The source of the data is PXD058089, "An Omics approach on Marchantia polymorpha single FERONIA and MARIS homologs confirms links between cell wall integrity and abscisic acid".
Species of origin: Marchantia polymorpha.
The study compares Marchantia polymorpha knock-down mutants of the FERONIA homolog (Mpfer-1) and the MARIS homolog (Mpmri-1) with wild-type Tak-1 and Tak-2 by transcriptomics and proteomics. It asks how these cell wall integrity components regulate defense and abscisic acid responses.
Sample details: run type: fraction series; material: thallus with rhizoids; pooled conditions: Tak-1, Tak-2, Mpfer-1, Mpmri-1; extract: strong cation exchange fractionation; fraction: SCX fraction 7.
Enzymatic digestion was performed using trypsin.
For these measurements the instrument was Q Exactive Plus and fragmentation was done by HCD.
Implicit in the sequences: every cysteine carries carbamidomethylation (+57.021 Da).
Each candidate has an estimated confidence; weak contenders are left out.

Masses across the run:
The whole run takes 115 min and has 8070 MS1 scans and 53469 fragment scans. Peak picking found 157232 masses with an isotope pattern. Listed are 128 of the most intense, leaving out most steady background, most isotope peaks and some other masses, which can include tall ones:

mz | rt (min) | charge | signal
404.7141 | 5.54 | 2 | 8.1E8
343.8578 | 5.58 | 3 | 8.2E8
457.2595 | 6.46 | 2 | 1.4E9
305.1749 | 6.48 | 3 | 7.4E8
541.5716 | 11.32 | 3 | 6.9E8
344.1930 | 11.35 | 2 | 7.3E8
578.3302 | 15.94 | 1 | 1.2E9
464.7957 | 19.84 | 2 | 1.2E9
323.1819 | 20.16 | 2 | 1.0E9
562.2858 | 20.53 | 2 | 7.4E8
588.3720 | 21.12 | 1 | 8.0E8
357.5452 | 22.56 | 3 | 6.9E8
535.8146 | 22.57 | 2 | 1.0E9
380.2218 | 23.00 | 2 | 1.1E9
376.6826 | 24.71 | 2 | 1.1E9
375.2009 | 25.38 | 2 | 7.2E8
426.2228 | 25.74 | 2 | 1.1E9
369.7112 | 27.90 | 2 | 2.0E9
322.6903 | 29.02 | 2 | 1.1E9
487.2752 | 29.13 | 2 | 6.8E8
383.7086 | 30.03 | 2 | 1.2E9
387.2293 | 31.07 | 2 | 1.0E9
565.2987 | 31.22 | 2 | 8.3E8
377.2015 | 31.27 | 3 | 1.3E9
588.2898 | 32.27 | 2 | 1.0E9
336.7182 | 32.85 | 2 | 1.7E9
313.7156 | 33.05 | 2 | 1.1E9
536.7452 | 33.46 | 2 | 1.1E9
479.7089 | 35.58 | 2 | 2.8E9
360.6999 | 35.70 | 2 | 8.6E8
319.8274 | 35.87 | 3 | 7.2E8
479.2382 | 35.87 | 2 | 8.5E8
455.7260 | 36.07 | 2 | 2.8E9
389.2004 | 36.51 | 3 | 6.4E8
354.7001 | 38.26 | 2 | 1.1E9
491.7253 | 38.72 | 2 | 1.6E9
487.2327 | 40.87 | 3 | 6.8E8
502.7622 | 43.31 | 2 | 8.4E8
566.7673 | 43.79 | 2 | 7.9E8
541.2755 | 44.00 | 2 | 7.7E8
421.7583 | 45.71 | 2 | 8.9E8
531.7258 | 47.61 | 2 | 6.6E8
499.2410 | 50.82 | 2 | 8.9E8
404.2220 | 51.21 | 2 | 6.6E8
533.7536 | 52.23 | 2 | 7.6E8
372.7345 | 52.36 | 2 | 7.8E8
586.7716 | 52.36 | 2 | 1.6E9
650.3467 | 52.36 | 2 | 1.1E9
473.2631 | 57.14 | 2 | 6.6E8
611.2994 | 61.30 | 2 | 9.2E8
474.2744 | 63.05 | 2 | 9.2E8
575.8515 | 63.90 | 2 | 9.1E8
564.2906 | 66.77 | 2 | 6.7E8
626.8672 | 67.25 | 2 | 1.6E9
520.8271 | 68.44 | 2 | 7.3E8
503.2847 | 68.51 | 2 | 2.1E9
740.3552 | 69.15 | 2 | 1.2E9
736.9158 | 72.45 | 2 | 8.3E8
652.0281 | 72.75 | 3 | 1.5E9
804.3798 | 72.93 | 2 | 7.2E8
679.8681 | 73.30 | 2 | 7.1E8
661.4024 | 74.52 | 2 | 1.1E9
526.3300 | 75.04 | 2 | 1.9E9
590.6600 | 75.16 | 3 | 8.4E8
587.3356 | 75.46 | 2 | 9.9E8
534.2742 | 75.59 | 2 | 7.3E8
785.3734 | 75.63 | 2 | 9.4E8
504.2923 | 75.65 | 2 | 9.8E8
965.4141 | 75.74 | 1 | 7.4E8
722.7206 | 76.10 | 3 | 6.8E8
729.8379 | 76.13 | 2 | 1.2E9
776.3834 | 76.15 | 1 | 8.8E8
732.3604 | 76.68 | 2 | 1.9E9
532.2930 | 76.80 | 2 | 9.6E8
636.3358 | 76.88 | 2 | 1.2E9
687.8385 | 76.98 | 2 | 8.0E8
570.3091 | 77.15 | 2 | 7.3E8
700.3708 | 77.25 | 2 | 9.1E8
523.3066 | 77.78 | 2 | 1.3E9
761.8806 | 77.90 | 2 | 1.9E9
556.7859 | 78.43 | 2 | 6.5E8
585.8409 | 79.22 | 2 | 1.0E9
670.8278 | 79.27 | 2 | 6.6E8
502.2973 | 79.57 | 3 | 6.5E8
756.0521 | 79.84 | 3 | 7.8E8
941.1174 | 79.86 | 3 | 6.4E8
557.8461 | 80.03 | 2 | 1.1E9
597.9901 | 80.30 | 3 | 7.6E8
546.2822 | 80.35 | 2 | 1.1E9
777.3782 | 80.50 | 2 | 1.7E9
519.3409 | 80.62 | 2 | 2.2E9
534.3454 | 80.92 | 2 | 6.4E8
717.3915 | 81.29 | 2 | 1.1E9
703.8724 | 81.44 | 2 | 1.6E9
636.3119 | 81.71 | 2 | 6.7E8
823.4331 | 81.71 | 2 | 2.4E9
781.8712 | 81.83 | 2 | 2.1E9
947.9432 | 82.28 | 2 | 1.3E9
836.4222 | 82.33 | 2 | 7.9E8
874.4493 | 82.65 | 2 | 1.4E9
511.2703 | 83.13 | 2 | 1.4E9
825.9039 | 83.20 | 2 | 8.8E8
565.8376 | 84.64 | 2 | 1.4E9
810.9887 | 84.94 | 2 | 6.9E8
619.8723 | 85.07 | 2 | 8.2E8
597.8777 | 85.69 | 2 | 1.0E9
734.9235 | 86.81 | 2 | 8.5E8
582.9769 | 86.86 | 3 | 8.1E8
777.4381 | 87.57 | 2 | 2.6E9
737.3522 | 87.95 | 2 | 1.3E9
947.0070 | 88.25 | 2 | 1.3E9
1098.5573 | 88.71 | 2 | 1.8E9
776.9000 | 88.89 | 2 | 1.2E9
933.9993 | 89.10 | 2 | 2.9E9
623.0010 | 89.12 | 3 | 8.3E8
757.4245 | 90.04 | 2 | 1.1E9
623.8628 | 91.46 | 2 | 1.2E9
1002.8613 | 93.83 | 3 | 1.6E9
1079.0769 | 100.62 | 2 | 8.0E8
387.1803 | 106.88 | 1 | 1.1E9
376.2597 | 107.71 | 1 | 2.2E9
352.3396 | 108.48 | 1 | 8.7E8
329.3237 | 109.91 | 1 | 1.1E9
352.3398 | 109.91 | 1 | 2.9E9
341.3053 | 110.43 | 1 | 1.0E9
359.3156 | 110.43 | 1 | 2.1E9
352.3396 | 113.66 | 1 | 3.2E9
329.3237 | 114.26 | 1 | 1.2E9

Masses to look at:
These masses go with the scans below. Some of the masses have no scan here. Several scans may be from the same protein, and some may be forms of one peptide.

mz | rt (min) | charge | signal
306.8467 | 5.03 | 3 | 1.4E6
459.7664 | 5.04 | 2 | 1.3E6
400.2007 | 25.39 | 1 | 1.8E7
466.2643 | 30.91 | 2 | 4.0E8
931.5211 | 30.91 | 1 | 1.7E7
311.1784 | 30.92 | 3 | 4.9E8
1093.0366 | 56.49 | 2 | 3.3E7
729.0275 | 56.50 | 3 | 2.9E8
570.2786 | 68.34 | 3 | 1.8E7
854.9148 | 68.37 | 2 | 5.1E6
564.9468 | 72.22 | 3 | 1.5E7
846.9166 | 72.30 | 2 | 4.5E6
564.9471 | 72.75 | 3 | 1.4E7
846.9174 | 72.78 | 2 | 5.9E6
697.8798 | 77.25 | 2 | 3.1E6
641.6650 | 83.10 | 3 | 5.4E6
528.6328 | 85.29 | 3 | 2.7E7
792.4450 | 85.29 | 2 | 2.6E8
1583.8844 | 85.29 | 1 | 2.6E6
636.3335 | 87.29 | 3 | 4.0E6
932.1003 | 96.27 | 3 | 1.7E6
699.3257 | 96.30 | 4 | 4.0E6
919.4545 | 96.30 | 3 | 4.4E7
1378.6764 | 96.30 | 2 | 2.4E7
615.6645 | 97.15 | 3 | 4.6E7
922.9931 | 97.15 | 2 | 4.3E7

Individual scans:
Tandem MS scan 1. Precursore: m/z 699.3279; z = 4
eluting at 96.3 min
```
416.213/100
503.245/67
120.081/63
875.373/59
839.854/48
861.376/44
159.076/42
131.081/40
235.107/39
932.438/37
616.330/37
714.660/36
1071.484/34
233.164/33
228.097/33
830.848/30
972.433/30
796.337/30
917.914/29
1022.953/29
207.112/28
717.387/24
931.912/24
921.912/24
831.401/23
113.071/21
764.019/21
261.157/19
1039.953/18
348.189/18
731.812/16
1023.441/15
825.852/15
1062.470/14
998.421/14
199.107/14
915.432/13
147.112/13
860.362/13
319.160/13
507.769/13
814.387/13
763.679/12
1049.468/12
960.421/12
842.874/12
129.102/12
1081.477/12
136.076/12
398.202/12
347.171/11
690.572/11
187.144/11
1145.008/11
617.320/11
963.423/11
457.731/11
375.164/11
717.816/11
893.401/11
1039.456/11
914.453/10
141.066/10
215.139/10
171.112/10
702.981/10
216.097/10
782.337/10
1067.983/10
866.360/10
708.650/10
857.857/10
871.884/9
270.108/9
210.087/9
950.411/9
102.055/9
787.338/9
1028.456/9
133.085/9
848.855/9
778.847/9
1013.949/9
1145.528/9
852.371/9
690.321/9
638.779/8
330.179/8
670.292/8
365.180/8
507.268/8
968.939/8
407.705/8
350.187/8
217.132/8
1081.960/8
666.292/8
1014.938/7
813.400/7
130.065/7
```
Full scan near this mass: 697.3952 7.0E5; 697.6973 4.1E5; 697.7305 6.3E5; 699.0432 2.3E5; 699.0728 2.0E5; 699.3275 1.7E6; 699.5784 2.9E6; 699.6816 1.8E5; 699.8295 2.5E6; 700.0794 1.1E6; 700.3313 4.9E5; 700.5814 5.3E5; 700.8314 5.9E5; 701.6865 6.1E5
Best match: GTSFIFPTTGTGAWESALTNTLSPGDK plus a calcium ion in place of two protons (+37.947 Da), site not determined
Certainty: probable
Fragment ions:
120.08 imm. F
129.10 y1-H2O
131.08 a2
141.07 b2-H2O
147.11 y1
159.08 b2
171.11 internal PT-CO
187.14 internal LT-CO
199.11 internal PT
207.11 internal SF-CO
215.14 internal LT
216.10 internal TN
228.10 b3-H2O
233.16 internal FI-CO
235.11 internal SF
261.16 internal FI
270.11 internal PGD
319.16 y3
330.18 internal SFI-H2O
348.19 internal SFI
350.19 y7-H2O²⁺
375.16 b4-H2O
398.20 y4-H2O
416.21 y4
457.73 y9-H2O²⁺
503.25 y5
616.33 y6
778.85 y14²⁺
813.40 y8-H2O
814.39 y8-NH3
842.87 y16²⁺
893.40 y17²⁺
914.45 y9-H2O
915.43 y9-NH3
921.91 y18²⁺
963.42 y19-H2O²⁺
972.43 y19²⁺
1013.95 y20-H2O²⁺
1022.95 y20²⁺
1062.47 y21-H2O²⁺
1071.48 y21²⁺
1145.01 y22²⁺

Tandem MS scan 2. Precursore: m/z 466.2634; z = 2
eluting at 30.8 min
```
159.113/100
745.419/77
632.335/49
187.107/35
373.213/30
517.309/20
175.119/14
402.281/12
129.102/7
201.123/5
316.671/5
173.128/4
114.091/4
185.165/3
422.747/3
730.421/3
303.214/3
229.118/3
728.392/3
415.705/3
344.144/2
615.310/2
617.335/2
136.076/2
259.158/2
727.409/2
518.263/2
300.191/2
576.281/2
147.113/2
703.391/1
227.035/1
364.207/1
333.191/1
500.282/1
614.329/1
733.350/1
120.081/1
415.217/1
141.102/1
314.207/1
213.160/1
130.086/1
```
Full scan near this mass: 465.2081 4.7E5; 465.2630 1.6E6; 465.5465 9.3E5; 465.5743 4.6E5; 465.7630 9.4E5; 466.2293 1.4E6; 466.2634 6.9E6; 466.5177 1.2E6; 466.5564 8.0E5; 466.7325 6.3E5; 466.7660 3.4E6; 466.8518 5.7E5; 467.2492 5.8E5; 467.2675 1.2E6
Best match: SVIDDVKR
Certainty: confident
Fragment ions:
159.11 a2
175.12 y1
185.17 internal VI-CO
187.11 b2
201.12 internal ID-CO
213.16 internal VI
229.12 internal ID
259.16 y4²⁺
300.19 b3
303.21 y2
316.67 y5²⁺
344.14 internal IDD
364.21 y6-H2O²⁺
373.21 y6²⁺
402.28 y3
415.22 b4
422.75 y7²⁺
500.28 y4-NH3
517.31 y4
614.33 y5-H2O
615.31 y5-NH3
632.34 y5
727.41 y6-H2O
728.39 y6-NH3
745.42 y6

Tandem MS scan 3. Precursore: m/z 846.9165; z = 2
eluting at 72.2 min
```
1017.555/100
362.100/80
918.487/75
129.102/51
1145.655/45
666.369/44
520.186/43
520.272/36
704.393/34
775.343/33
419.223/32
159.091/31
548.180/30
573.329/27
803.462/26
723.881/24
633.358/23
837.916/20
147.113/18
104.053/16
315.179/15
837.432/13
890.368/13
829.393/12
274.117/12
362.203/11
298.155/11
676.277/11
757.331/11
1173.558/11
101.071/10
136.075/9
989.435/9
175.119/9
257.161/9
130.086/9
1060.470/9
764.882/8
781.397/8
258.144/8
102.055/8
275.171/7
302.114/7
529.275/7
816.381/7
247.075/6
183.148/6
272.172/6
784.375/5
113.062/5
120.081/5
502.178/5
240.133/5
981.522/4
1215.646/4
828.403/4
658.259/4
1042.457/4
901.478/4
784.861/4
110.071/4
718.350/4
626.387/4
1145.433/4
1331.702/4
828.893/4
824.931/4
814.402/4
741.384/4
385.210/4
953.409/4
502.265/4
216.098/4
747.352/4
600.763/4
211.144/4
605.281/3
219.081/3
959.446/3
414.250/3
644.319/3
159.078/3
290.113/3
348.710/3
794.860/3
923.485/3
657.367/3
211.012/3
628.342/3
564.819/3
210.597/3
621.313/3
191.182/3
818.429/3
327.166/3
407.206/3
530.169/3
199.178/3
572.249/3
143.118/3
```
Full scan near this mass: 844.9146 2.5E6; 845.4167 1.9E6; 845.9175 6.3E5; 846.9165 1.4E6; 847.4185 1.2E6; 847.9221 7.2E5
Best match: MDDWKVDVALTGSQK
Certainty: confident
Fragment ions:
101.07 imm. Q
104.05 imm. M
129.10 y1-H2O
130.09 y1-NH3
147.11 y1
159.09 imm. W
216.10 internal SQ
219.08 a2
247.08 b2
257.16 y2-H2O
258.14 y2-NH3
274.12 internal DW-CO
275.17 y2
302.11 internal DW
315.18 internal WK
362.10 b3
362.20 y3
385.21 internal VDVA
414.25 internal WKV
419.22 y4
502.27 y5-H2O
520.19 a4
520.27 y5
529.28 internal DWKV
530.17 b4-H2O
548.18 b4
564.82 y11-NH3²⁺
573.33 y11²⁺
633.36 y6
657.37 y12-H2O²⁺
658.26 b5-H2O
666.37 y12²⁺
676.28 b5
704.39 y7
723.88 y13²⁺
747.35 a6
757.33 b6-H2O
775.34 b6
781.40 y14²⁺
803.46 y8
837.92 p-H2O²⁺
890.37 b7
918.49 y9
989.44 b8
1017.56 y10
1042.46 b9-H2O
1060.47 b9
1145.66 y11
1173.56 b10

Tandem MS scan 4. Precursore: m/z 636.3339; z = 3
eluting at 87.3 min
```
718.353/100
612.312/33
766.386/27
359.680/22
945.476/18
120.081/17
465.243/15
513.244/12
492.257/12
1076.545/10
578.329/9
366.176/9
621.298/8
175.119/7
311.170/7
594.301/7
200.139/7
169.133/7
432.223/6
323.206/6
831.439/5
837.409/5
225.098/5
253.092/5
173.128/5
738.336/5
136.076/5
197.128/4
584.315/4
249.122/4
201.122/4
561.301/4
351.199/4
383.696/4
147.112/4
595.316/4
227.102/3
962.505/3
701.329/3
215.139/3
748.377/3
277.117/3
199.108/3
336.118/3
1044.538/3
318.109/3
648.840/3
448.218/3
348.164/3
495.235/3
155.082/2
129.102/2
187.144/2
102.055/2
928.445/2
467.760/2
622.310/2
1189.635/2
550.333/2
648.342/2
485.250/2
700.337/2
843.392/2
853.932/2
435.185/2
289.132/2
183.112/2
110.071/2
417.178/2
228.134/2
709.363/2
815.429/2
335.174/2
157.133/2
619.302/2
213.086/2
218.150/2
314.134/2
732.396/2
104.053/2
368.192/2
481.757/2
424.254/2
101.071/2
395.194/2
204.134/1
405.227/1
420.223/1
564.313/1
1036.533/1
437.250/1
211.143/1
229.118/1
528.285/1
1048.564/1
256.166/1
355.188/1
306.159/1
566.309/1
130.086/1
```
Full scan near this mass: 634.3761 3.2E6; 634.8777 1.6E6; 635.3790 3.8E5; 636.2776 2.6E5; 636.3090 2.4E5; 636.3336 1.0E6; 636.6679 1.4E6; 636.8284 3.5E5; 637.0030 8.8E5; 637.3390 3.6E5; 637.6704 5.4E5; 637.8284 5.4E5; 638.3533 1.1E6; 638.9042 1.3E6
Best match: N[+0.9840]HLFVPGPVNIPESVMR
Certainty: confident
Fragment ions:
102.06 imm. E
104.05 imm. M
110.07 imm. H
120.08 imm. F
155.08 internal PG
169.13 internal VP-CO
175.12 y1
197.13 internal VP
199.11 internal PE-CO
200.14 internal NI-CO
211.14 internal IP
225.10 a2
227.10 internal PE
228.13 internal NI
253.09 b2
289.13 y2-NH3
306.16 y2
311.17 internal PVN
314.13 internal PES
348.16 b3-H2O
351.20 internal VPGP
355.19 b6²⁺
359.68 y6²⁺
366.18 b3
368.19 internal GPVN
383.70 b7²⁺
405.23 y3
424.25 internal PVNI
432.22 b8²⁺
465.24 internal PGPVN
481.76 b9²⁺
485.25 a4
492.26 y4
495.24 b4-H2O
513.24 b4
578.33 internal PGPVNI
584.32 a5
594.30 b5-H2O
595.32 b11²⁺
612.31 b5
621.30 y5
648.34 y12²⁺
648.84 y12²⁺ iso1
700.34 y6-H2O
701.33 y6-NH3
709.36 b6
718.35 y6
748.38 b7-H2O
766.39 b7
831.44 y7
928.45 y8-NH3
945.48 y8
962.51 b9
1044.54 y9
1076.55 b10
1189.64 b11

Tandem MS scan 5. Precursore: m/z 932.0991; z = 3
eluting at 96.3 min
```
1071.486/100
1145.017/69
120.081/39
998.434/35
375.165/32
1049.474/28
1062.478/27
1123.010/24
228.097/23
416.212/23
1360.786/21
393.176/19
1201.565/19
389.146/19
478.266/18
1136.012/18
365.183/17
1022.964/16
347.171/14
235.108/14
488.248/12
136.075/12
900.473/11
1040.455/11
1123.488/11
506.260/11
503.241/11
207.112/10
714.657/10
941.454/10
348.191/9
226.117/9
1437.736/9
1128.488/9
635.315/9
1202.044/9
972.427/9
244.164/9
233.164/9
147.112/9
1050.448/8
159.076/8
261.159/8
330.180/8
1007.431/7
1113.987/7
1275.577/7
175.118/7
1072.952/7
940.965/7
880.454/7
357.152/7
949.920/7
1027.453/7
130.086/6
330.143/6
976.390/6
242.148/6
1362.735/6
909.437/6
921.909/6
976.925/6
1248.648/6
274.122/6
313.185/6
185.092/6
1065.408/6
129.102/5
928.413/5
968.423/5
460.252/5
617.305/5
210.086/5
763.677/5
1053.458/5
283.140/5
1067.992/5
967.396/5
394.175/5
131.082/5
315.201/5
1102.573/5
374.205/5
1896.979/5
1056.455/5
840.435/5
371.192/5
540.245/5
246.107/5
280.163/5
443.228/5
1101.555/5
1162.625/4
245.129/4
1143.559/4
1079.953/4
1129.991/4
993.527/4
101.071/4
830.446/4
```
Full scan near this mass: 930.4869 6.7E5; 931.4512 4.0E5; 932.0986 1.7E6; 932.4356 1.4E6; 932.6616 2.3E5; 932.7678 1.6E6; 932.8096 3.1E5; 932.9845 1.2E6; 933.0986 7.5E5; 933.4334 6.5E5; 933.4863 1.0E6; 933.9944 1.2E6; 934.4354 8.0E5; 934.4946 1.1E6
Best match: GTSFIFPTTGTGAWESALTNTLSPGDK, carrying a calcium ion in place of two protons (+37.947 Da) at an undetermined site
Certainty: possible
Fragment ions:
120.08 imm. F
129.10 y1-H2O
130.09 y1-NH3
131.08 a2
147.11 y1
159.08 b2
185.09 internal SP
207.11 internal SF-CO
228.10 b3-H2O
233.16 internal FI-CO
235.11 internal SF
245.13 internal FP
246.11 b3
261.16 internal FI
330.18 internal SFI-H2O
348.19 internal SFI
365.18 a4
375.17 b4-H2O
393.18 b4
416.21 y4
478.27 a5
488.25 b5-H2O
503.24 y5
506.26 b5
635.32 b6-H2O
921.91 y18²⁺
972.43 y19²⁺
1022.96 y20²⁺
1062.48 y21-H2O²⁺
1071.49 y21²⁺
1136.01 y22-H2O²⁺
1145.02 y22²⁺
1201.57 y23²⁺

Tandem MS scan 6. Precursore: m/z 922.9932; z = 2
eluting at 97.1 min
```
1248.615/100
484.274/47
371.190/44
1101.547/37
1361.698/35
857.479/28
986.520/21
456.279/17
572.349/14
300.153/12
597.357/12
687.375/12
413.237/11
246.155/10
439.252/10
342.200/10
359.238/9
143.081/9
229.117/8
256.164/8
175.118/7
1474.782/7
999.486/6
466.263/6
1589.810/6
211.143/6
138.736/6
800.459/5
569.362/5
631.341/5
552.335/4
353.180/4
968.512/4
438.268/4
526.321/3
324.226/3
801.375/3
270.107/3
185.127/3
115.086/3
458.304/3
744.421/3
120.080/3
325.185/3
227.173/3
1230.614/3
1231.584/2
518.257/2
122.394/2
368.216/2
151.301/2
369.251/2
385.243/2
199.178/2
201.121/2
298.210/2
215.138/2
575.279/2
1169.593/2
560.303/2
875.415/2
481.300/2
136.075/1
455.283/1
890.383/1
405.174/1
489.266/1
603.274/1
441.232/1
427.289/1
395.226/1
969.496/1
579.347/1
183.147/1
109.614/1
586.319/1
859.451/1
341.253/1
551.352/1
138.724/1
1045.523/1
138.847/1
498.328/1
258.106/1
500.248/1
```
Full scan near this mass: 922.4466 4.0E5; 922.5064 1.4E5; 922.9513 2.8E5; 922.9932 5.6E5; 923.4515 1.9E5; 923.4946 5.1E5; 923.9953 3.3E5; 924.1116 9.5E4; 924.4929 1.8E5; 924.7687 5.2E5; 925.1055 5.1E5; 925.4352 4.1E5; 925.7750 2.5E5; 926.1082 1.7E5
Best match: AALDLIFDEGLDNVIAR
Certainty: confident
Fragment ions:
115.09 a2
120.08 imm. F
143.08 b2
175.12 y1
185.13 internal AL
199.18 internal LI-CO
201.12 internal LD-CO
227.17 internal LI
229.12 internal LD
246.16 y2
256.16 b3
300.15 internal ALD
342.20 internal LDL
353.18 b4-H2O
359.24 y3
371.19 b4
413.24 internal ALDL
455.28 internal LDLI
456.28 a5
458.30 y4
466.26 b5-H2O
484.27 b5
489.27 internal DLIF
569.36 a6
572.35 y5
579.35 b6-H2O
597.36 b6
687.38 y6
744.42 b7
800.46 y7
857.48 y8
859.45 b8
968.51 y9-H2O
969.50 y9-NH3
986.52 y9
1045.52 b10
1101.55 y10
1230.61 y11-H2O
1231.58 y11-NH3
1248.62 y11
1361.70 y12
1474.78 y13
1589.81 y14

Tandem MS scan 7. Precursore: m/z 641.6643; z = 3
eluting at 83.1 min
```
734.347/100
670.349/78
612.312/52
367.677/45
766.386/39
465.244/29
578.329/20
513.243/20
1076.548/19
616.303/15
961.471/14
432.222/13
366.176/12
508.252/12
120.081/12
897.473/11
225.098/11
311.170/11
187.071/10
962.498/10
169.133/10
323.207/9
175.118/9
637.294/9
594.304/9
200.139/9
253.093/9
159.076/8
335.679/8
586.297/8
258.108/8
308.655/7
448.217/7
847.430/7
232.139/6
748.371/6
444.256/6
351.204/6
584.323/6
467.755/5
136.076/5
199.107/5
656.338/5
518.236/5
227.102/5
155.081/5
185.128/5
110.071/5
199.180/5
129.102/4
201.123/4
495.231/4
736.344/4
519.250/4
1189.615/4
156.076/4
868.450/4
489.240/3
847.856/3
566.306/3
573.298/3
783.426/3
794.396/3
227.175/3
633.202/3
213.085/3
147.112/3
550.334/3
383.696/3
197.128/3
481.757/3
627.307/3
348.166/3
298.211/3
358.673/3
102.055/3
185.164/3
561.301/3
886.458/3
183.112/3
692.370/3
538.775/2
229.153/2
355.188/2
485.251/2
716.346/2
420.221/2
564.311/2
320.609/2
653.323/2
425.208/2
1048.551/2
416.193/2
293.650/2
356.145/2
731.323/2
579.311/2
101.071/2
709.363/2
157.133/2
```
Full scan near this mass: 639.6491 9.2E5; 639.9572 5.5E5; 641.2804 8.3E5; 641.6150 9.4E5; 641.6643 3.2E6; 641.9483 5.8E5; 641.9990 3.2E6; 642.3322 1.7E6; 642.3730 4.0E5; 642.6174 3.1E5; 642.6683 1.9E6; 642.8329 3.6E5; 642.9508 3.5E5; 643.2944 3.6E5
Against scan 4, the neutral mass is about 15.99 Da heavier. Shared peaks include that scan's b6²⁺, b7, b7²⁺, b8²⁺, b9, b9²⁺, b10 and y1. Moved by the same mass, divided by the ion's charge: that scan's y4 to 508.25, y5 to 637.29, y6 to 734.35, y6²⁺ to 367.68, y7 to 847.43.
Best match: N[+0.9840]HLFVPGPVNIPESVM[+15.9949]R
Certainty: confident
Fragment ions:
102.06 imm. E
110.07 imm. H
120.08 imm. F
155.08 internal PG
169.13 internal VP-CO
175.12 y1
197.13 internal VP
199.11 internal PE-CO
225.10 a2
227.10 internal PE
253.09 b2
311.17 internal PVN
335.68 y6-CH4SO²⁺
348.17 b3-H2O
351.20 internal VPGP
355.19 b6²⁺
358.67 y6-H2O²⁺
366.18 b3
367.68 y6²⁺
383.70 b7²⁺
432.22 b8²⁺
444.26 y4-CH4SO
465.24 internal PGPVN
481.76 b9²⁺
485.25 a4
495.23 b4-H2O
508.25 y4
513.24 b4
538.78 b10²⁺
573.30 y5-CH4SO
578.33 internal PGPVNI
594.30 b5-H2O
612.31 b5
637.29 y5
656.34 y12²⁺
670.35 y6-CH4SO
709.36 b6
734.35 y6
748.37 b7-H2O
766.39 b7
847.43 y7
897.47 y8-CH4SO
961.47 y8
962.50 b9
1048.55 a10
1076.55 b10

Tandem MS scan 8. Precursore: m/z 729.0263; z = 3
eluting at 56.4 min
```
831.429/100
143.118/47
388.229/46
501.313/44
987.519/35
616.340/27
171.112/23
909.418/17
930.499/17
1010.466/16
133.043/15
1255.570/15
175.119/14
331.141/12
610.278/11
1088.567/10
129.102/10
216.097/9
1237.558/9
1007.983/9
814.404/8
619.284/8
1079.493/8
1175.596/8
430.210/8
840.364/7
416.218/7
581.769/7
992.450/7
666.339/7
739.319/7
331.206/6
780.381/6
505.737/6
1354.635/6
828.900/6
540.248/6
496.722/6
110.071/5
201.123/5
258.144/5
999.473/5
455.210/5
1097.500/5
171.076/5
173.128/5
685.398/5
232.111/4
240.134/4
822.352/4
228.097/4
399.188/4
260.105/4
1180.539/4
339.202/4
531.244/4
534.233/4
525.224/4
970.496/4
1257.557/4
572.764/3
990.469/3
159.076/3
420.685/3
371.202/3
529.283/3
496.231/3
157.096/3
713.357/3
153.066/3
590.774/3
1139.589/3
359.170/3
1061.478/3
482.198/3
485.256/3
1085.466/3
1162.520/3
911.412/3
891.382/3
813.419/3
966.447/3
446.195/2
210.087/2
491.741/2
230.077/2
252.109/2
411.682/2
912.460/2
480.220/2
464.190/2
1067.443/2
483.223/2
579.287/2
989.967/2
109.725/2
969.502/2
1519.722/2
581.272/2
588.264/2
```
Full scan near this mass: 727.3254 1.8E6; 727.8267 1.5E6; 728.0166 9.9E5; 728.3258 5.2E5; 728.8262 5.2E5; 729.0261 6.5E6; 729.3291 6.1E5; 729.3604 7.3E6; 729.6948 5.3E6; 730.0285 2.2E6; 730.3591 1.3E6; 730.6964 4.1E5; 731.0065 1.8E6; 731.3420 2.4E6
Best match: AVCVVHNETSTGVTNDIGGVR
Certainty: confident
Fragment ions:
110.07 imm. H
129.10 internal GV-CO
133.04 imm. C(cam)
143.12 a2
157.10 internal GV
159.08 internal TG
171.11 b2
173.13 internal VT-CO
175.12 y1
201.12 internal VT
216.10 internal TN
230.08 internal ND
232.11 internal VC-CO
240.13 internal TGV-H2O
252.11 internal HN
258.14 internal TGV
260.11 internal VC
331.14 b3
331.21 y3
371.20 y4-NH3
388.23 y4
416.22 y8²⁺
430.21 b4
455.21 b8²⁺
480.22 internal VHNE
482.20 internal HNET
485.26 y10-H2O²⁺
496.23 internal CVVH
501.31 y5
505.74 b9²⁺
529.28 b5
540.25 b10-H2O²⁺
590.77 b11-H2O²⁺
616.34 y6
619.28 b12-H2O²⁺
666.34 b6
713.36 y7-NH3
780.38 b7
813.42 y8-H2O
814.40 y8-NH3
828.90 y16²⁺
831.43 y8
909.42 b8
930.50 y9
969.50 y10-H2O
970.50 y10-NH3
987.52 y10
992.45 b9-H2O
999.47 y19-NH3²⁺
1007.98 y19²⁺
1010.47 b9
1079.49 b10-H2O
1088.57 y11
1097.50 b10
1175.60 y12
1180.54 b11-H2O
1237.56 b12-H2O
1255.57 b12
1354.64 b13
1519.72 y15

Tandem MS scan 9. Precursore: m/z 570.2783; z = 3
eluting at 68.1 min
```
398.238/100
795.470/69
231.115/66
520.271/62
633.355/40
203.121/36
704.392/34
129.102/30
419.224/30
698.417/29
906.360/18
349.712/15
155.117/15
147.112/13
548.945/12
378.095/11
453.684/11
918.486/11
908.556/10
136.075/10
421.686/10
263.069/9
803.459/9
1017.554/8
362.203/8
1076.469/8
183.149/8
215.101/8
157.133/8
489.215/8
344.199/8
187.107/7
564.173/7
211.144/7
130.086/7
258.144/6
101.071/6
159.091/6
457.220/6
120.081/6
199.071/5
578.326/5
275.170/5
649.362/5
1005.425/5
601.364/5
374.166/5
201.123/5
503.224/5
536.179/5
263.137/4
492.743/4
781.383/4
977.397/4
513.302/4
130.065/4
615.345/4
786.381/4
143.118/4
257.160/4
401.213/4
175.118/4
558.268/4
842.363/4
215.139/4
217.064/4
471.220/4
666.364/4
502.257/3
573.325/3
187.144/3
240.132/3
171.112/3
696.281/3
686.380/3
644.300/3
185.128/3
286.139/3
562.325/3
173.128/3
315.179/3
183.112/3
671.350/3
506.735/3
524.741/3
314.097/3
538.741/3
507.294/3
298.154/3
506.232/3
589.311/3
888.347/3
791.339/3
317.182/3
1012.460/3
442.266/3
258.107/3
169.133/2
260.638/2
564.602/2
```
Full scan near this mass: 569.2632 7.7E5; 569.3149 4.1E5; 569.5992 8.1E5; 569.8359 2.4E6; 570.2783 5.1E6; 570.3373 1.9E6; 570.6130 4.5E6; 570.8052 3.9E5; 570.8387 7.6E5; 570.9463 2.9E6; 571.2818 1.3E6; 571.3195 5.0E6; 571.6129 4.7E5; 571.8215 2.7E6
Relative to scan 3, this peptide measures about 15.99 Da heavier. The peaks in common include that scan's y6, y7, y8, y9, y10, y11²⁺, y12²⁺ and y14²⁺. Shifted by that mass: scan 3's b2 to 263.07, b3 to 378.10, b4 to 564.17, b6 to 791.34, b7 to 906.36.
Best match: M[+15.9949]DDWKVDVALTGSQK
Certainty: confident
Fragment ions:
101.07 imm. Q
129.10 y1-H2O
130.09 y1-NH3
147.11 y1
159.09 imm. W
199.07 b2-CH4SO
257.16 y2-H2O
258.14 y2-NH3
260.64 y5²⁺
263.07 b2
275.17 y2
286.14 internal DVA
314.10 b3-CH4SO
317.18 y6²⁺
362.20 y3
374.17 internal TGSQ
378.10 b3
401.21 y4-H2O
419.22 y4
442.27 internal KVDV
453.68 b7²⁺
502.26 y5-H2O
503.22 b8²⁺
520.27 y5
536.18 a4
538.74 b9²⁺
548.95 p-CH4SO³⁺
564.17 b4
564.60 p-NH3³⁺
573.33 y11²⁺
615.35 y6-H2O
633.36 y6
666.36 y12²⁺
686.38 y7-H2O
704.39 y7
781.38 y14²⁺
791.34 b6
803.46 y8
842.36 b7-CH4SO
888.35 b7-H2O
906.36 b7
918.49 y9
1005.43 b8
1017.55 y10
1076.47 b9

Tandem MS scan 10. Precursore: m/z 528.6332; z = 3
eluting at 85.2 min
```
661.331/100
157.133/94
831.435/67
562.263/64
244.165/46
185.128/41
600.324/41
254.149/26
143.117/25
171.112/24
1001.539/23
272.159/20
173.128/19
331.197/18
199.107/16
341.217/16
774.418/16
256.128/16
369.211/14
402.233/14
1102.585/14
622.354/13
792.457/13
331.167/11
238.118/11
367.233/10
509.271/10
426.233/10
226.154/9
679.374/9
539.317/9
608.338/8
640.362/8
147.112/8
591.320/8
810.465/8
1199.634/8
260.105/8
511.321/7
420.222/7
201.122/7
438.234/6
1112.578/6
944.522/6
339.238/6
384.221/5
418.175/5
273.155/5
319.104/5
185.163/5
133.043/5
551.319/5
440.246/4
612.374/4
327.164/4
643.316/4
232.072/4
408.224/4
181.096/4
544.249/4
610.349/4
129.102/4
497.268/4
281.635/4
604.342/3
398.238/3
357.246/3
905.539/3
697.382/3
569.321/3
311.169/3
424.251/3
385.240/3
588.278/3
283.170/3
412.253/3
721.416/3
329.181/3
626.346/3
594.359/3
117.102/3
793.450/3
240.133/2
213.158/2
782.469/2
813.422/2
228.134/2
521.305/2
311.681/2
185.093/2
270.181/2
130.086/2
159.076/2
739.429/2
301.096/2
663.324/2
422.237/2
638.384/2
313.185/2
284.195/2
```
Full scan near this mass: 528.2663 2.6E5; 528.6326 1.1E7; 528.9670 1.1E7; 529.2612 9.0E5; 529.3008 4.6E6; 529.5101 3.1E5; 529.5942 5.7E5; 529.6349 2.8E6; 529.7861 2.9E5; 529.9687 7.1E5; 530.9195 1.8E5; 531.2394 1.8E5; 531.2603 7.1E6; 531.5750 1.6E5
Best match: ALSLPTGLGIVCASPK
Certainty: confident
Fragment ions:
129.10 y1-H2O
130.09 y1-NH3
133.04 imm. C(cam)
143.12 internal GL-CO
147.11 y1
157.13 a2
159.08 internal TG
171.11 internal GL
173.13 internal LS-CO
181.10 internal PT-H2O
185.09 internal SP
185.13 b2
185.16 internal IV-CO
199.11 internal PT
201.12 internal LS
213.16 internal IV
226.15 y2-H2O
228.13 internal GLG
232.07 internal CA
238.12 internal PTG-H2O
244.17 y2
254.15 b3-H2O
256.13 internal PTG
260.11 internal VC
270.18 internal GIV
272.16 b3
281.64 y5²⁺
284.20 internal LGI
301.10 internal CAS-H2O
313.19 y3-H2O
319.10 internal CAS
329.18 internal TGLG
331.17 y6²⁺
331.20 y3
341.22 internal GLGI
357.25 a4
367.23 b4-H2O
369.21 internal LPTG
384.22 y4-H2O
385.24 b4
402.23 y4
418.18 internal VCAS
426.23 internal PTGLG
539.32 internal PTGLGI
544.25 y5-H2O
562.26 y5
591.32 y12-H2O²⁺
600.32 y12²⁺
622.35 b7-H2O
640.36 b7
643.32 y6-H2O
661.33 y6
774.42 y7
782.47 a9
792.46 b9-H2O
810.47 b9
813.42 y8-H2O
831.44 y8
905.54 b10-H2O
944.52 y9
1001.54 y10
1102.59 y11
1199.63 y12

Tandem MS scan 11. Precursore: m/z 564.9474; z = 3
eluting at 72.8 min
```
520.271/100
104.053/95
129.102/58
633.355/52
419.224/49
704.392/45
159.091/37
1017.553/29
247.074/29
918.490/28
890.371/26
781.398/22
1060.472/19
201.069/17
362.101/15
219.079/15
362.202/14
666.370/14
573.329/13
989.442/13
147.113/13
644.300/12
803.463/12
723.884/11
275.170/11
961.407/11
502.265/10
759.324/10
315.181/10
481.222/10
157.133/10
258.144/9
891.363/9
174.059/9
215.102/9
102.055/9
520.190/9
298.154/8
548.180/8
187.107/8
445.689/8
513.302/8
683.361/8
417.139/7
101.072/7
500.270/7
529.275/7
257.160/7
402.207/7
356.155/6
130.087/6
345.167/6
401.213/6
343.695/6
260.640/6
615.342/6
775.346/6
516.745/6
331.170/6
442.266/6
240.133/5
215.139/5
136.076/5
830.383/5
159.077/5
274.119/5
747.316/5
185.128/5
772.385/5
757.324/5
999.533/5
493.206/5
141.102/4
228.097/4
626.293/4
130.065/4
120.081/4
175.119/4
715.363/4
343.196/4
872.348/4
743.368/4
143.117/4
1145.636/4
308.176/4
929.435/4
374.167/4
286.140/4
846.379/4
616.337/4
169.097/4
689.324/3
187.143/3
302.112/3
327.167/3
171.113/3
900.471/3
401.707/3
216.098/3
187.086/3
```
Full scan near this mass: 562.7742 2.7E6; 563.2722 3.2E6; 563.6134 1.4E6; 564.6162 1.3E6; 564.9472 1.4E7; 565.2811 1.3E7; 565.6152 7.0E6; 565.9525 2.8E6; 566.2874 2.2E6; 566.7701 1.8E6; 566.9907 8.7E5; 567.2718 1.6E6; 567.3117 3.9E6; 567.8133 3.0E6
Same neutral mass as scan 3, at another charge. Recurring here: scan 3's y8, y9, y10, y11, y11²⁺, y12²⁺, y13²⁺ and y14²⁺.
Best match: MDDWKVDVALTGSQK
Certainty: confident
Fragment ions:
101.07 imm. Q
104.05 imm. M
129.10 y1-H2O
130.09 y1-NH3
143.12 internal VA-CO
147.11 y1
157.13 internal AL-CO
159.08 internal TG
159.09 imm. W
171.11 internal VA
185.13 internal AL
187.11 internal VD-CO
187.14 internal LT-CO
215.10 internal VD
215.14 internal LT
216.10 internal SQ
219.08 a2
247.07 b2
257.16 y2-H2O
258.14 y2-NH3
260.64 y5²⁺
274.12 internal DW-CO
275.17 y2
286.14 internal DVA
302.11 internal DW
308.18 y6-H2O²⁺
315.18 internal WK
343.20 internal KVD
343.70 y7-H2O²⁺
362.10 b3
362.20 y3
374.17 internal TGSQ
401.21 y4-H2O
417.14 internal DDW
419.22 y4
442.27 internal KVDV
445.69 b7²⁺
500.27 y10-H2O²⁺
502.27 y5-H2O
520.27 y5
529.28 internal DWKV
548.18 b4
573.33 y11²⁺
615.34 y6-H2O
616.34 y6-NH3
633.36 y6
666.37 y12²⁺
704.39 y7
715.36 y13-NH3²⁺
723.88 y13²⁺
757.32 b6-H2O
772.39 y14-H2O²⁺
775.35 b6
781.40 y14²⁺
803.46 y8
872.35 b7-H2O
890.37 b7
900.47 y9-H2O
918.49 y9
989.44 b8
999.53 y10-H2O
1017.55 y10
1060.47 b9
1145.64 y11

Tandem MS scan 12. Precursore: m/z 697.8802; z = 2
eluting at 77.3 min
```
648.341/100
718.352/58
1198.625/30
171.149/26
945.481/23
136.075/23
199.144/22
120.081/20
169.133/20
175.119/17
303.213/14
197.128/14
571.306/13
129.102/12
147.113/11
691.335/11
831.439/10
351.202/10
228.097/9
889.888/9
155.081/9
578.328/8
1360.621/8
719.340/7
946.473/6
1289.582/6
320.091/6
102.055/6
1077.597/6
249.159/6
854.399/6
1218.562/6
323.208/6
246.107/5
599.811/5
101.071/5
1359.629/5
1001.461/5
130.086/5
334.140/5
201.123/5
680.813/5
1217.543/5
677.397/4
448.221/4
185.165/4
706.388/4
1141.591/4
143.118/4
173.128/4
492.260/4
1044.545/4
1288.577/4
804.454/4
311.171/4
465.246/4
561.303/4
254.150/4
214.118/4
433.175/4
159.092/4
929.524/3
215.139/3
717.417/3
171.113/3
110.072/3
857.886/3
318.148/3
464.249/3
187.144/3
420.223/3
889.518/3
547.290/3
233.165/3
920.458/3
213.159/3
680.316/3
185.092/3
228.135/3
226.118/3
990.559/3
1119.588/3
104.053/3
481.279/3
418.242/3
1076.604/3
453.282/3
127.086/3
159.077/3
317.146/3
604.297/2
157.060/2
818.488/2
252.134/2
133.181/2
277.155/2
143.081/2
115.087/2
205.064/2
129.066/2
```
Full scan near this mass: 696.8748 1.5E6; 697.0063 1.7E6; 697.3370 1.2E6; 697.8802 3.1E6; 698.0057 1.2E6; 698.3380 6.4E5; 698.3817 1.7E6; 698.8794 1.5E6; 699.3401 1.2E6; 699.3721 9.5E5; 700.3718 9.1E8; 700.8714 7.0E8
Relative to scan 4, this peptide measures about 512.23 Da lighter. Shared peaks include scan 4's y1, y4, y6, y7, y8, y9 and y12²⁺. Shifted by that mass: that scan's b6 to 197.13 (b2 here), b7 to 254.15 (b3 here), b11 to 677.40 (b7 here).
Best match: VPGPVNIPESVMR
Certainty: confident
Fragment ions:
102.06 imm. E
104.05 imm. M
127.09 internal PG-CO
155.08 internal PG
169.13 a2
175.12 y1
197.13 b2
214.12 internal VN
228.14 internal NI
252.13 internal PGP
254.15 b3
311.17 internal PVN
318.15 internal SVM
323.21 a4
351.20 b4
465.25 internal PGPVN
492.26 y4
547.29 b6-NH3
571.31 y10²⁺
578.33 internal PGPVNI
599.81 y11²⁺
648.34 y12²⁺
677.40 b7
718.35 y6
831.44 y7
945.48 y8
1044.55 y9
1198.63 y11

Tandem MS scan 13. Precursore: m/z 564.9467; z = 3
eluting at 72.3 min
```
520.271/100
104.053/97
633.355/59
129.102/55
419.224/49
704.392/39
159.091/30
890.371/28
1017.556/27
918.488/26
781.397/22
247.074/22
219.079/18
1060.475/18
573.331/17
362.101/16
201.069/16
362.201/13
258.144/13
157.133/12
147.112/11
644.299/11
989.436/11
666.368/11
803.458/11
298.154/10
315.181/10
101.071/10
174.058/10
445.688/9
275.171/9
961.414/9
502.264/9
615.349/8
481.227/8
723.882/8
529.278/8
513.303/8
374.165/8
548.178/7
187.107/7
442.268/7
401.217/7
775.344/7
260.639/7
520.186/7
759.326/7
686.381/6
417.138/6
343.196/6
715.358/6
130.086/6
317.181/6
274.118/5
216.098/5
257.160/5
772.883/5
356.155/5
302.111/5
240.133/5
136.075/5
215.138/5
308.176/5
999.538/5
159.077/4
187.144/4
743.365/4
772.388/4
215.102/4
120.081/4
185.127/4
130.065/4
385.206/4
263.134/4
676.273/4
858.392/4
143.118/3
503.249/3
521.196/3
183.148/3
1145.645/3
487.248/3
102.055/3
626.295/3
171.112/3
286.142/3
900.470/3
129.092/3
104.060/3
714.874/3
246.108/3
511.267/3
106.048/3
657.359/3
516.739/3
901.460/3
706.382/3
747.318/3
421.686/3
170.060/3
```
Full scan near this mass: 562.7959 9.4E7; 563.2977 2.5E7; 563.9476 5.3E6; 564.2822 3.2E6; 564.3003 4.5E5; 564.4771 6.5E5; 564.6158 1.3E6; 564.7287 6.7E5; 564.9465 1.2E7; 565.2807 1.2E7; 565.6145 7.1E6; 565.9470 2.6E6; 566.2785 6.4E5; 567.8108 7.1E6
Same neutral mass as scan 3, at another charge and at about the same time. The peaks in common include that scan's y8, y9, y10, y11, y11²⁺, y12²⁺, y13²⁺ and y14²⁺.
Best match: MDDWKVDVALTGSQK
Certainty: confident
Fragment ions:
101.07 imm. Q
104.05 imm. M
129.10 y1-H2O
130.09 y1-NH3
143.12 internal VA-CO
147.11 y1
157.13 internal AL-CO
159.08 internal TG
159.09 imm. W
171.11 internal VA
185.13 internal AL
187.11 internal VD-CO
187.14 internal LT-CO
215.10 internal VD
215.14 internal LT
216.10 internal SQ
219.08 a2
246.11 internal TGS
247.07 b2
257.16 y2-H2O
258.14 y2-NH3
260.64 y5²⁺
274.12 internal DW-CO
275.17 y2
286.14 internal DVA
302.11 internal DW
308.18 y6-H2O²⁺
315.18 internal WK
317.18 y6²⁺
343.20 internal KVD
362.10 b3
362.20 y3
374.17 internal TGSQ
385.21 internal VDVA
401.22 y4-H2O
417.14 internal DDW
419.22 y4
442.27 internal KVDV
445.69 b7²⁺
502.26 y5-H2O
503.25 y5-NH3
520.19 a4
520.27 y5
529.28 internal DWKV
548.18 b4
573.33 y11²⁺
615.35 y6-H2O
633.36 y6
657.36 y12-H2O²⁺
666.37 y12²⁺
676.27 b5
686.38 y7-H2O
704.39 y7
714.87 y13-H2O²⁺
723.88 y13²⁺
772.39 y14-H2O²⁺
772.88 y14-NH3²⁺
775.34 b6
781.40 y14²⁺
803.46 y8
890.37 b7
900.47 y9-H2O
901.46 y9-NH3
918.49 y9
989.44 b8
999.54 y10-H2O
1017.56 y10
1060.48 b9
1145.65 y11

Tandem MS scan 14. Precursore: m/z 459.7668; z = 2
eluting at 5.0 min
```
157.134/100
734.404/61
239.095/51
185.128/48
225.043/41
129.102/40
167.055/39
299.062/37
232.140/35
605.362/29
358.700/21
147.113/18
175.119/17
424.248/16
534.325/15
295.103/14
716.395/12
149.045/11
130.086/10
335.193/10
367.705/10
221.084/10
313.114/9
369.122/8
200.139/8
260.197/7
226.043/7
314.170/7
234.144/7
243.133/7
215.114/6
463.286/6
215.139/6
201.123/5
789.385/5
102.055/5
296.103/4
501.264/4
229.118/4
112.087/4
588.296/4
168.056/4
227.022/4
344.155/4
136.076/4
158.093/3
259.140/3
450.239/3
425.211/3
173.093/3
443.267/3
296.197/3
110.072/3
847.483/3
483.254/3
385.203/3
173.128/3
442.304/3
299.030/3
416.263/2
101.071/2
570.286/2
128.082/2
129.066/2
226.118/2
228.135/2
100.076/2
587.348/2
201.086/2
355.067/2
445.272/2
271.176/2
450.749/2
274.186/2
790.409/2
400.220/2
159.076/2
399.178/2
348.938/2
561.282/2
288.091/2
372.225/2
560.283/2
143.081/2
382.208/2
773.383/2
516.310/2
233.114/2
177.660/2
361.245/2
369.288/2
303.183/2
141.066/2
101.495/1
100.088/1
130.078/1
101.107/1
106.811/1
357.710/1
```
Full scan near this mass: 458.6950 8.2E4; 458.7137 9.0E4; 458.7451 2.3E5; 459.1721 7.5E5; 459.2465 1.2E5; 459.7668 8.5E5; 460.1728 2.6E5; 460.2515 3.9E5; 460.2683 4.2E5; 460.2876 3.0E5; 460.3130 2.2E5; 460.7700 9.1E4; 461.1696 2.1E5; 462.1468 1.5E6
Best match: ALEAAKTSK
Certainty: confident
Fragment ions:
101.11 imm. K
102.06 imm. E
129.10 y1-H2O
130.09 y1-NH3
143.08 internal AA
147.11 y1
157.13 a2
173.09 internal EA-CO
185.13 b2
200.14 internal AK
201.09 internal EA
215.14 internal LE-CO
234.14 y2
243.13 internal LE
271.18 internal AAK
303.18 y6²⁺
314.17 b3
335.19 y3
358.70 y7-H2O²⁺
367.71 y7²⁺
372.23 internal AAKT
385.20 b4
400.22 internal EAAK
424.25 y8²⁺
445.27 y4-H2O
463.29 y4
516.31 y5-H2O
534.33 y5
587.35 y6-H2O
605.36 y6
716.40 y7-H2O
734.40 y7
847.48 y8

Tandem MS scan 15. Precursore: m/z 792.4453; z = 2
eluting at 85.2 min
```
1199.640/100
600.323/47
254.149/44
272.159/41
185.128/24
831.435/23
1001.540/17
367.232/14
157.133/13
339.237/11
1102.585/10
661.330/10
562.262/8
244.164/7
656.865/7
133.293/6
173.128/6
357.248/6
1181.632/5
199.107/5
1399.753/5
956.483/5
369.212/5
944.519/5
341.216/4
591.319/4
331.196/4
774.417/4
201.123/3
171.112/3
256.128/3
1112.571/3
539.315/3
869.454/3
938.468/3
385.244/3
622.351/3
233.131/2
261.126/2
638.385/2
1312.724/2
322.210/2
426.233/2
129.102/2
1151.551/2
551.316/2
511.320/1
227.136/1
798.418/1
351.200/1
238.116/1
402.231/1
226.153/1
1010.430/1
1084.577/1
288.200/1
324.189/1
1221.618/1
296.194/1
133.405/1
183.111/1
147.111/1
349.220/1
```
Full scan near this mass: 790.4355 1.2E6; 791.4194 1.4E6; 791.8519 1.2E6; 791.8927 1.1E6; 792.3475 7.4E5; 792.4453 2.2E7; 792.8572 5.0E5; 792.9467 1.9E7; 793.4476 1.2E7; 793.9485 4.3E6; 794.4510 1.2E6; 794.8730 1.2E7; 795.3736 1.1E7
The same neutral mass as scan 10, in a different charge state and at about the same time. The peaks in common include that scan's y6, y7, y8, y9, y10, y11, y12 and y12²⁺.
Best match: ALSLPTGLGIVCASPK
Certainty: confident
Fragment ions:
129.10 y1-H2O
147.11 y1
157.13 a2
171.11 internal GL
173.13 internal LS-CO
183.11 internal LS-H2O
185.13 b2
199.11 internal PT
201.12 internal LS
226.15 y2-H2O
227.14 y2-NH3
238.12 internal PTG-H2O
244.16 y2
254.15 b3-H2O
256.13 internal PTG
272.16 b3
331.20 y3
341.22 internal GLGI
357.25 a4
367.23 b4-H2O
369.21 internal LPTG
385.24 b4
402.23 y4
426.23 internal PTGLG
539.32 internal PTGLGI
562.26 y5
591.32 y12-H2O²⁺
600.32 y12²⁺
622.35 b7-H2O
656.87 y13²⁺
661.33 y6
774.42 y7
831.44 y8
944.52 y9
1001.54 y10
1084.58 y11-H2O
1102.59 y11
1181.63 y12-H2O
1199.64 y12
1312.72 y13
1399.75 y14

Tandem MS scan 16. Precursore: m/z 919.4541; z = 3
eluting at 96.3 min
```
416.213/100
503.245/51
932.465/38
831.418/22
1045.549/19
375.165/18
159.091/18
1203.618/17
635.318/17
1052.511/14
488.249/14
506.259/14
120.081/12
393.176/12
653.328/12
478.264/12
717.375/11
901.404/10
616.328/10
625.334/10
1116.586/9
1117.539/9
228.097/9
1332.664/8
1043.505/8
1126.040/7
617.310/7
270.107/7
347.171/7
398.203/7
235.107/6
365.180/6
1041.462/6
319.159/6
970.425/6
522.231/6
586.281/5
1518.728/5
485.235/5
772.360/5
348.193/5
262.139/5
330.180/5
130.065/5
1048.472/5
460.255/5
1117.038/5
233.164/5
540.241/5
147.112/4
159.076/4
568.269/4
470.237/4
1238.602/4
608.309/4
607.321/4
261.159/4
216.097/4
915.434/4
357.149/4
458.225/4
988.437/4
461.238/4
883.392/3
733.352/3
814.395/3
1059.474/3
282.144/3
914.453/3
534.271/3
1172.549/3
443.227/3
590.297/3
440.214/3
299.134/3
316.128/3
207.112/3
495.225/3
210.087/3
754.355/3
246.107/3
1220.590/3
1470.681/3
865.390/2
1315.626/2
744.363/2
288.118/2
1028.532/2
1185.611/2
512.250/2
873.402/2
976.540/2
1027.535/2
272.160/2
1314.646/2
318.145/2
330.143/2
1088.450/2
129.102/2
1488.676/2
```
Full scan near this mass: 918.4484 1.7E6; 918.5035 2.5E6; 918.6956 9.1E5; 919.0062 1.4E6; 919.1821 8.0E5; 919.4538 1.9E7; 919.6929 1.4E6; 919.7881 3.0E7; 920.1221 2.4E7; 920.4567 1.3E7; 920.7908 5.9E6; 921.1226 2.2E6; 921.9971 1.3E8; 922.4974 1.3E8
Against scan 1, this peptide measures about 37.94 Da lighter. The peaks in common include that scan's b2, y1, y3, y4, y5 and y6. Shifted by that mass, divided by the ion's charge: that scan's y21²⁺ to 1052.51, y22²⁺ to 1126.04.
Best match: GTSFIFPTTGTGAWESALTNTLSPGDK
Certainty: confident
Fragment ions:
120.08 imm. F
129.10 y1-H2O
147.11 y1
159.08 b2
159.09 imm. W
207.11 internal SF-CO
216.10 internal TN
228.10 b3-H2O
233.16 internal FI-CO
235.11 internal SF
246.11 b3
261.16 internal FI
262.14 y2
270.11 internal PGD
272.16 internal SAL
288.12 internal ESA
316.13 internal WE
319.16 y3
330.18 internal SFI-H2O
348.19 internal SFI
365.18 a4
375.17 b4-H2O
393.18 b4
398.20 y4-H2O
416.21 y4
458.23 y9-NH3²⁺
478.26 a5
485.24 y5-H2O
488.25 b5-H2O
503.25 y5
506.26 b5
616.33 y6
625.33 a6
635.32 b6-H2O
653.33 b6
717.38 y7
814.40 y8-NH3
831.42 y8
914.45 y9-H2O
915.43 y9-NH3
932.47 y9
1027.54 y10-H2O
1028.53 y10-NH3
1043.51 y21-H2O²⁺
1045.55 y10
1052.51 y21²⁺
1116.59 y11
1117.04 y22-H2O²⁺
1117.54 y22-NH3²⁺
1126.04 y22²⁺
1185.61 y12-H2O
1203.62 y12
1220.59 b13-H2O
1238.60 b13
1314.65 y13-H2O
1315.63 y13-NH3
1332.66 y13
1518.73 y14

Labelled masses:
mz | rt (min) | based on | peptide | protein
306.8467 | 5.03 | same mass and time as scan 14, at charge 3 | ALEAAKTSK | alanine--glyoxylate transaminase (A0AAF6ASH8)
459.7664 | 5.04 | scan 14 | ALEAAKTSK | alanine--glyoxylate transaminase (A0AAF6ASH8)
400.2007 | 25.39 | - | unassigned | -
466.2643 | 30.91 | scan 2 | SVIDDVKR | alanine--glyoxylate transaminase (A0AAF6ASH8)
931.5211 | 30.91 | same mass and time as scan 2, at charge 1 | SVIDDVKR | alanine--glyoxylate transaminase (A0AAF6ASH8)
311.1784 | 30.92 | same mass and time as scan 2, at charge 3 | SVIDDVKR | alanine--glyoxylate transaminase (A0AAF6ASH8)
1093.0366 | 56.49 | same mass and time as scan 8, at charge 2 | AVCVVHNETSTGVTNDIGGVR | alanine--glyoxylate transaminase (A0AAF6ASH8)
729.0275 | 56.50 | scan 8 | AVCVVHNETSTGVTNDIGGVR | alanine--glyoxylate transaminase (A0AAF6ASH8)
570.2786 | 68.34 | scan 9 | M[+15.9949]DDWKVDVALTGSQK | alanine--glyoxylate transaminase (A0AAF6ASH8)
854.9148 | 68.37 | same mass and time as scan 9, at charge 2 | M[+15.9949]DDWKVDVALTGSQK | alanine--glyoxylate transaminase (A0AAF6ASH8)
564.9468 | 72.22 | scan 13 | MDDWKVDVALTGSQK | alanine--glyoxylate transaminase (A0AAF6ASH8)
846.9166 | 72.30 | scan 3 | MDDWKVDVALTGSQK | alanine--glyoxylate transaminase (A0AAF6ASH8)
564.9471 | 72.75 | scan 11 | MDDWKVDVALTGSQK | alanine--glyoxylate transaminase (A0AAF6ASH8)
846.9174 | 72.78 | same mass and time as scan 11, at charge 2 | MDDWKVDVALTGSQK | alanine--glyoxylate transaminase (A0AAF6ASH8)
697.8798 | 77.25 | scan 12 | VPGPVNIPESVMR | alanine--glyoxylate transaminase (A0AAF6ASH8)
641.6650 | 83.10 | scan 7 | N[+0.9840]HLFVPGPVNIPESVM[+15.9949]R | alanine--glyoxylate transaminase (A0AAF6ASH8)
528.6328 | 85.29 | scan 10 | ALSLPTGLGIVCASPK | alanine--glyoxylate transaminase (A0AAF6ASH8)
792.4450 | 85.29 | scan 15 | ALSLPTGLGIVCASPK | alanine--glyoxylate transaminase (A0AAF6ASH8)
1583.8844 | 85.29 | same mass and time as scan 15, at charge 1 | ALSLPTGLGIVCASPK | alanine--glyoxylate transaminase (A0AAF6ASH8)
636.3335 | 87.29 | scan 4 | N[+0.9840]HLFVPGPVNIPESVMR | alanine--glyoxylate transaminase (A0AAF6ASH8)
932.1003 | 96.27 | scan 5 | GTSFIFPTTGTGAWESALTNTLSPGDK, carrying a calcium ion in place of two protons (+37.947 Da) at an undetermined site (only a guess) | alanine--glyoxylate transaminase (A0AAF6ASH8), if the peptide is right
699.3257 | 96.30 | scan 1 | GTSFIFPTTGTGAWESALTNTLSPGDK with a calcium ion in place of two protons (+37.947 Da); the site is not settled | alanine--glyoxylate transaminase (A0AAF6ASH8)
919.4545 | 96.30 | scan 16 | GTSFIFPTTGTGAWESALTNTLSPGDK | alanine--glyoxylate transaminase (A0AAF6ASH8)
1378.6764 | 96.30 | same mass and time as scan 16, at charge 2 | GTSFIFPTTGTGAWESALTNTLSPGDK | alanine--glyoxylate transaminase (A0AAF6ASH8)
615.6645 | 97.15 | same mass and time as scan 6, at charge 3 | AALDLIFDEGLDNVIAR | alanine--glyoxylate transaminase (A0AAF6ASH8)
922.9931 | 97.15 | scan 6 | AALDLIFDEGLDNVIAR | alanine--glyoxylate transaminase (A0AAF6ASH8)

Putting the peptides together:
- Scans 1, 2, 3, 4, 6, 7, 8, 9, 10, 11, 12, 13, 14, 15 and 16: 9 peptides of alanine--glyoxylate transaminase (Mp_1g21010, A0AAF6ASH8). These scans cover residues 11-27, 47-54, 61-87, 141-161, 188-227 and 262-278 of its 402 residues. Scan 5 may belong here too.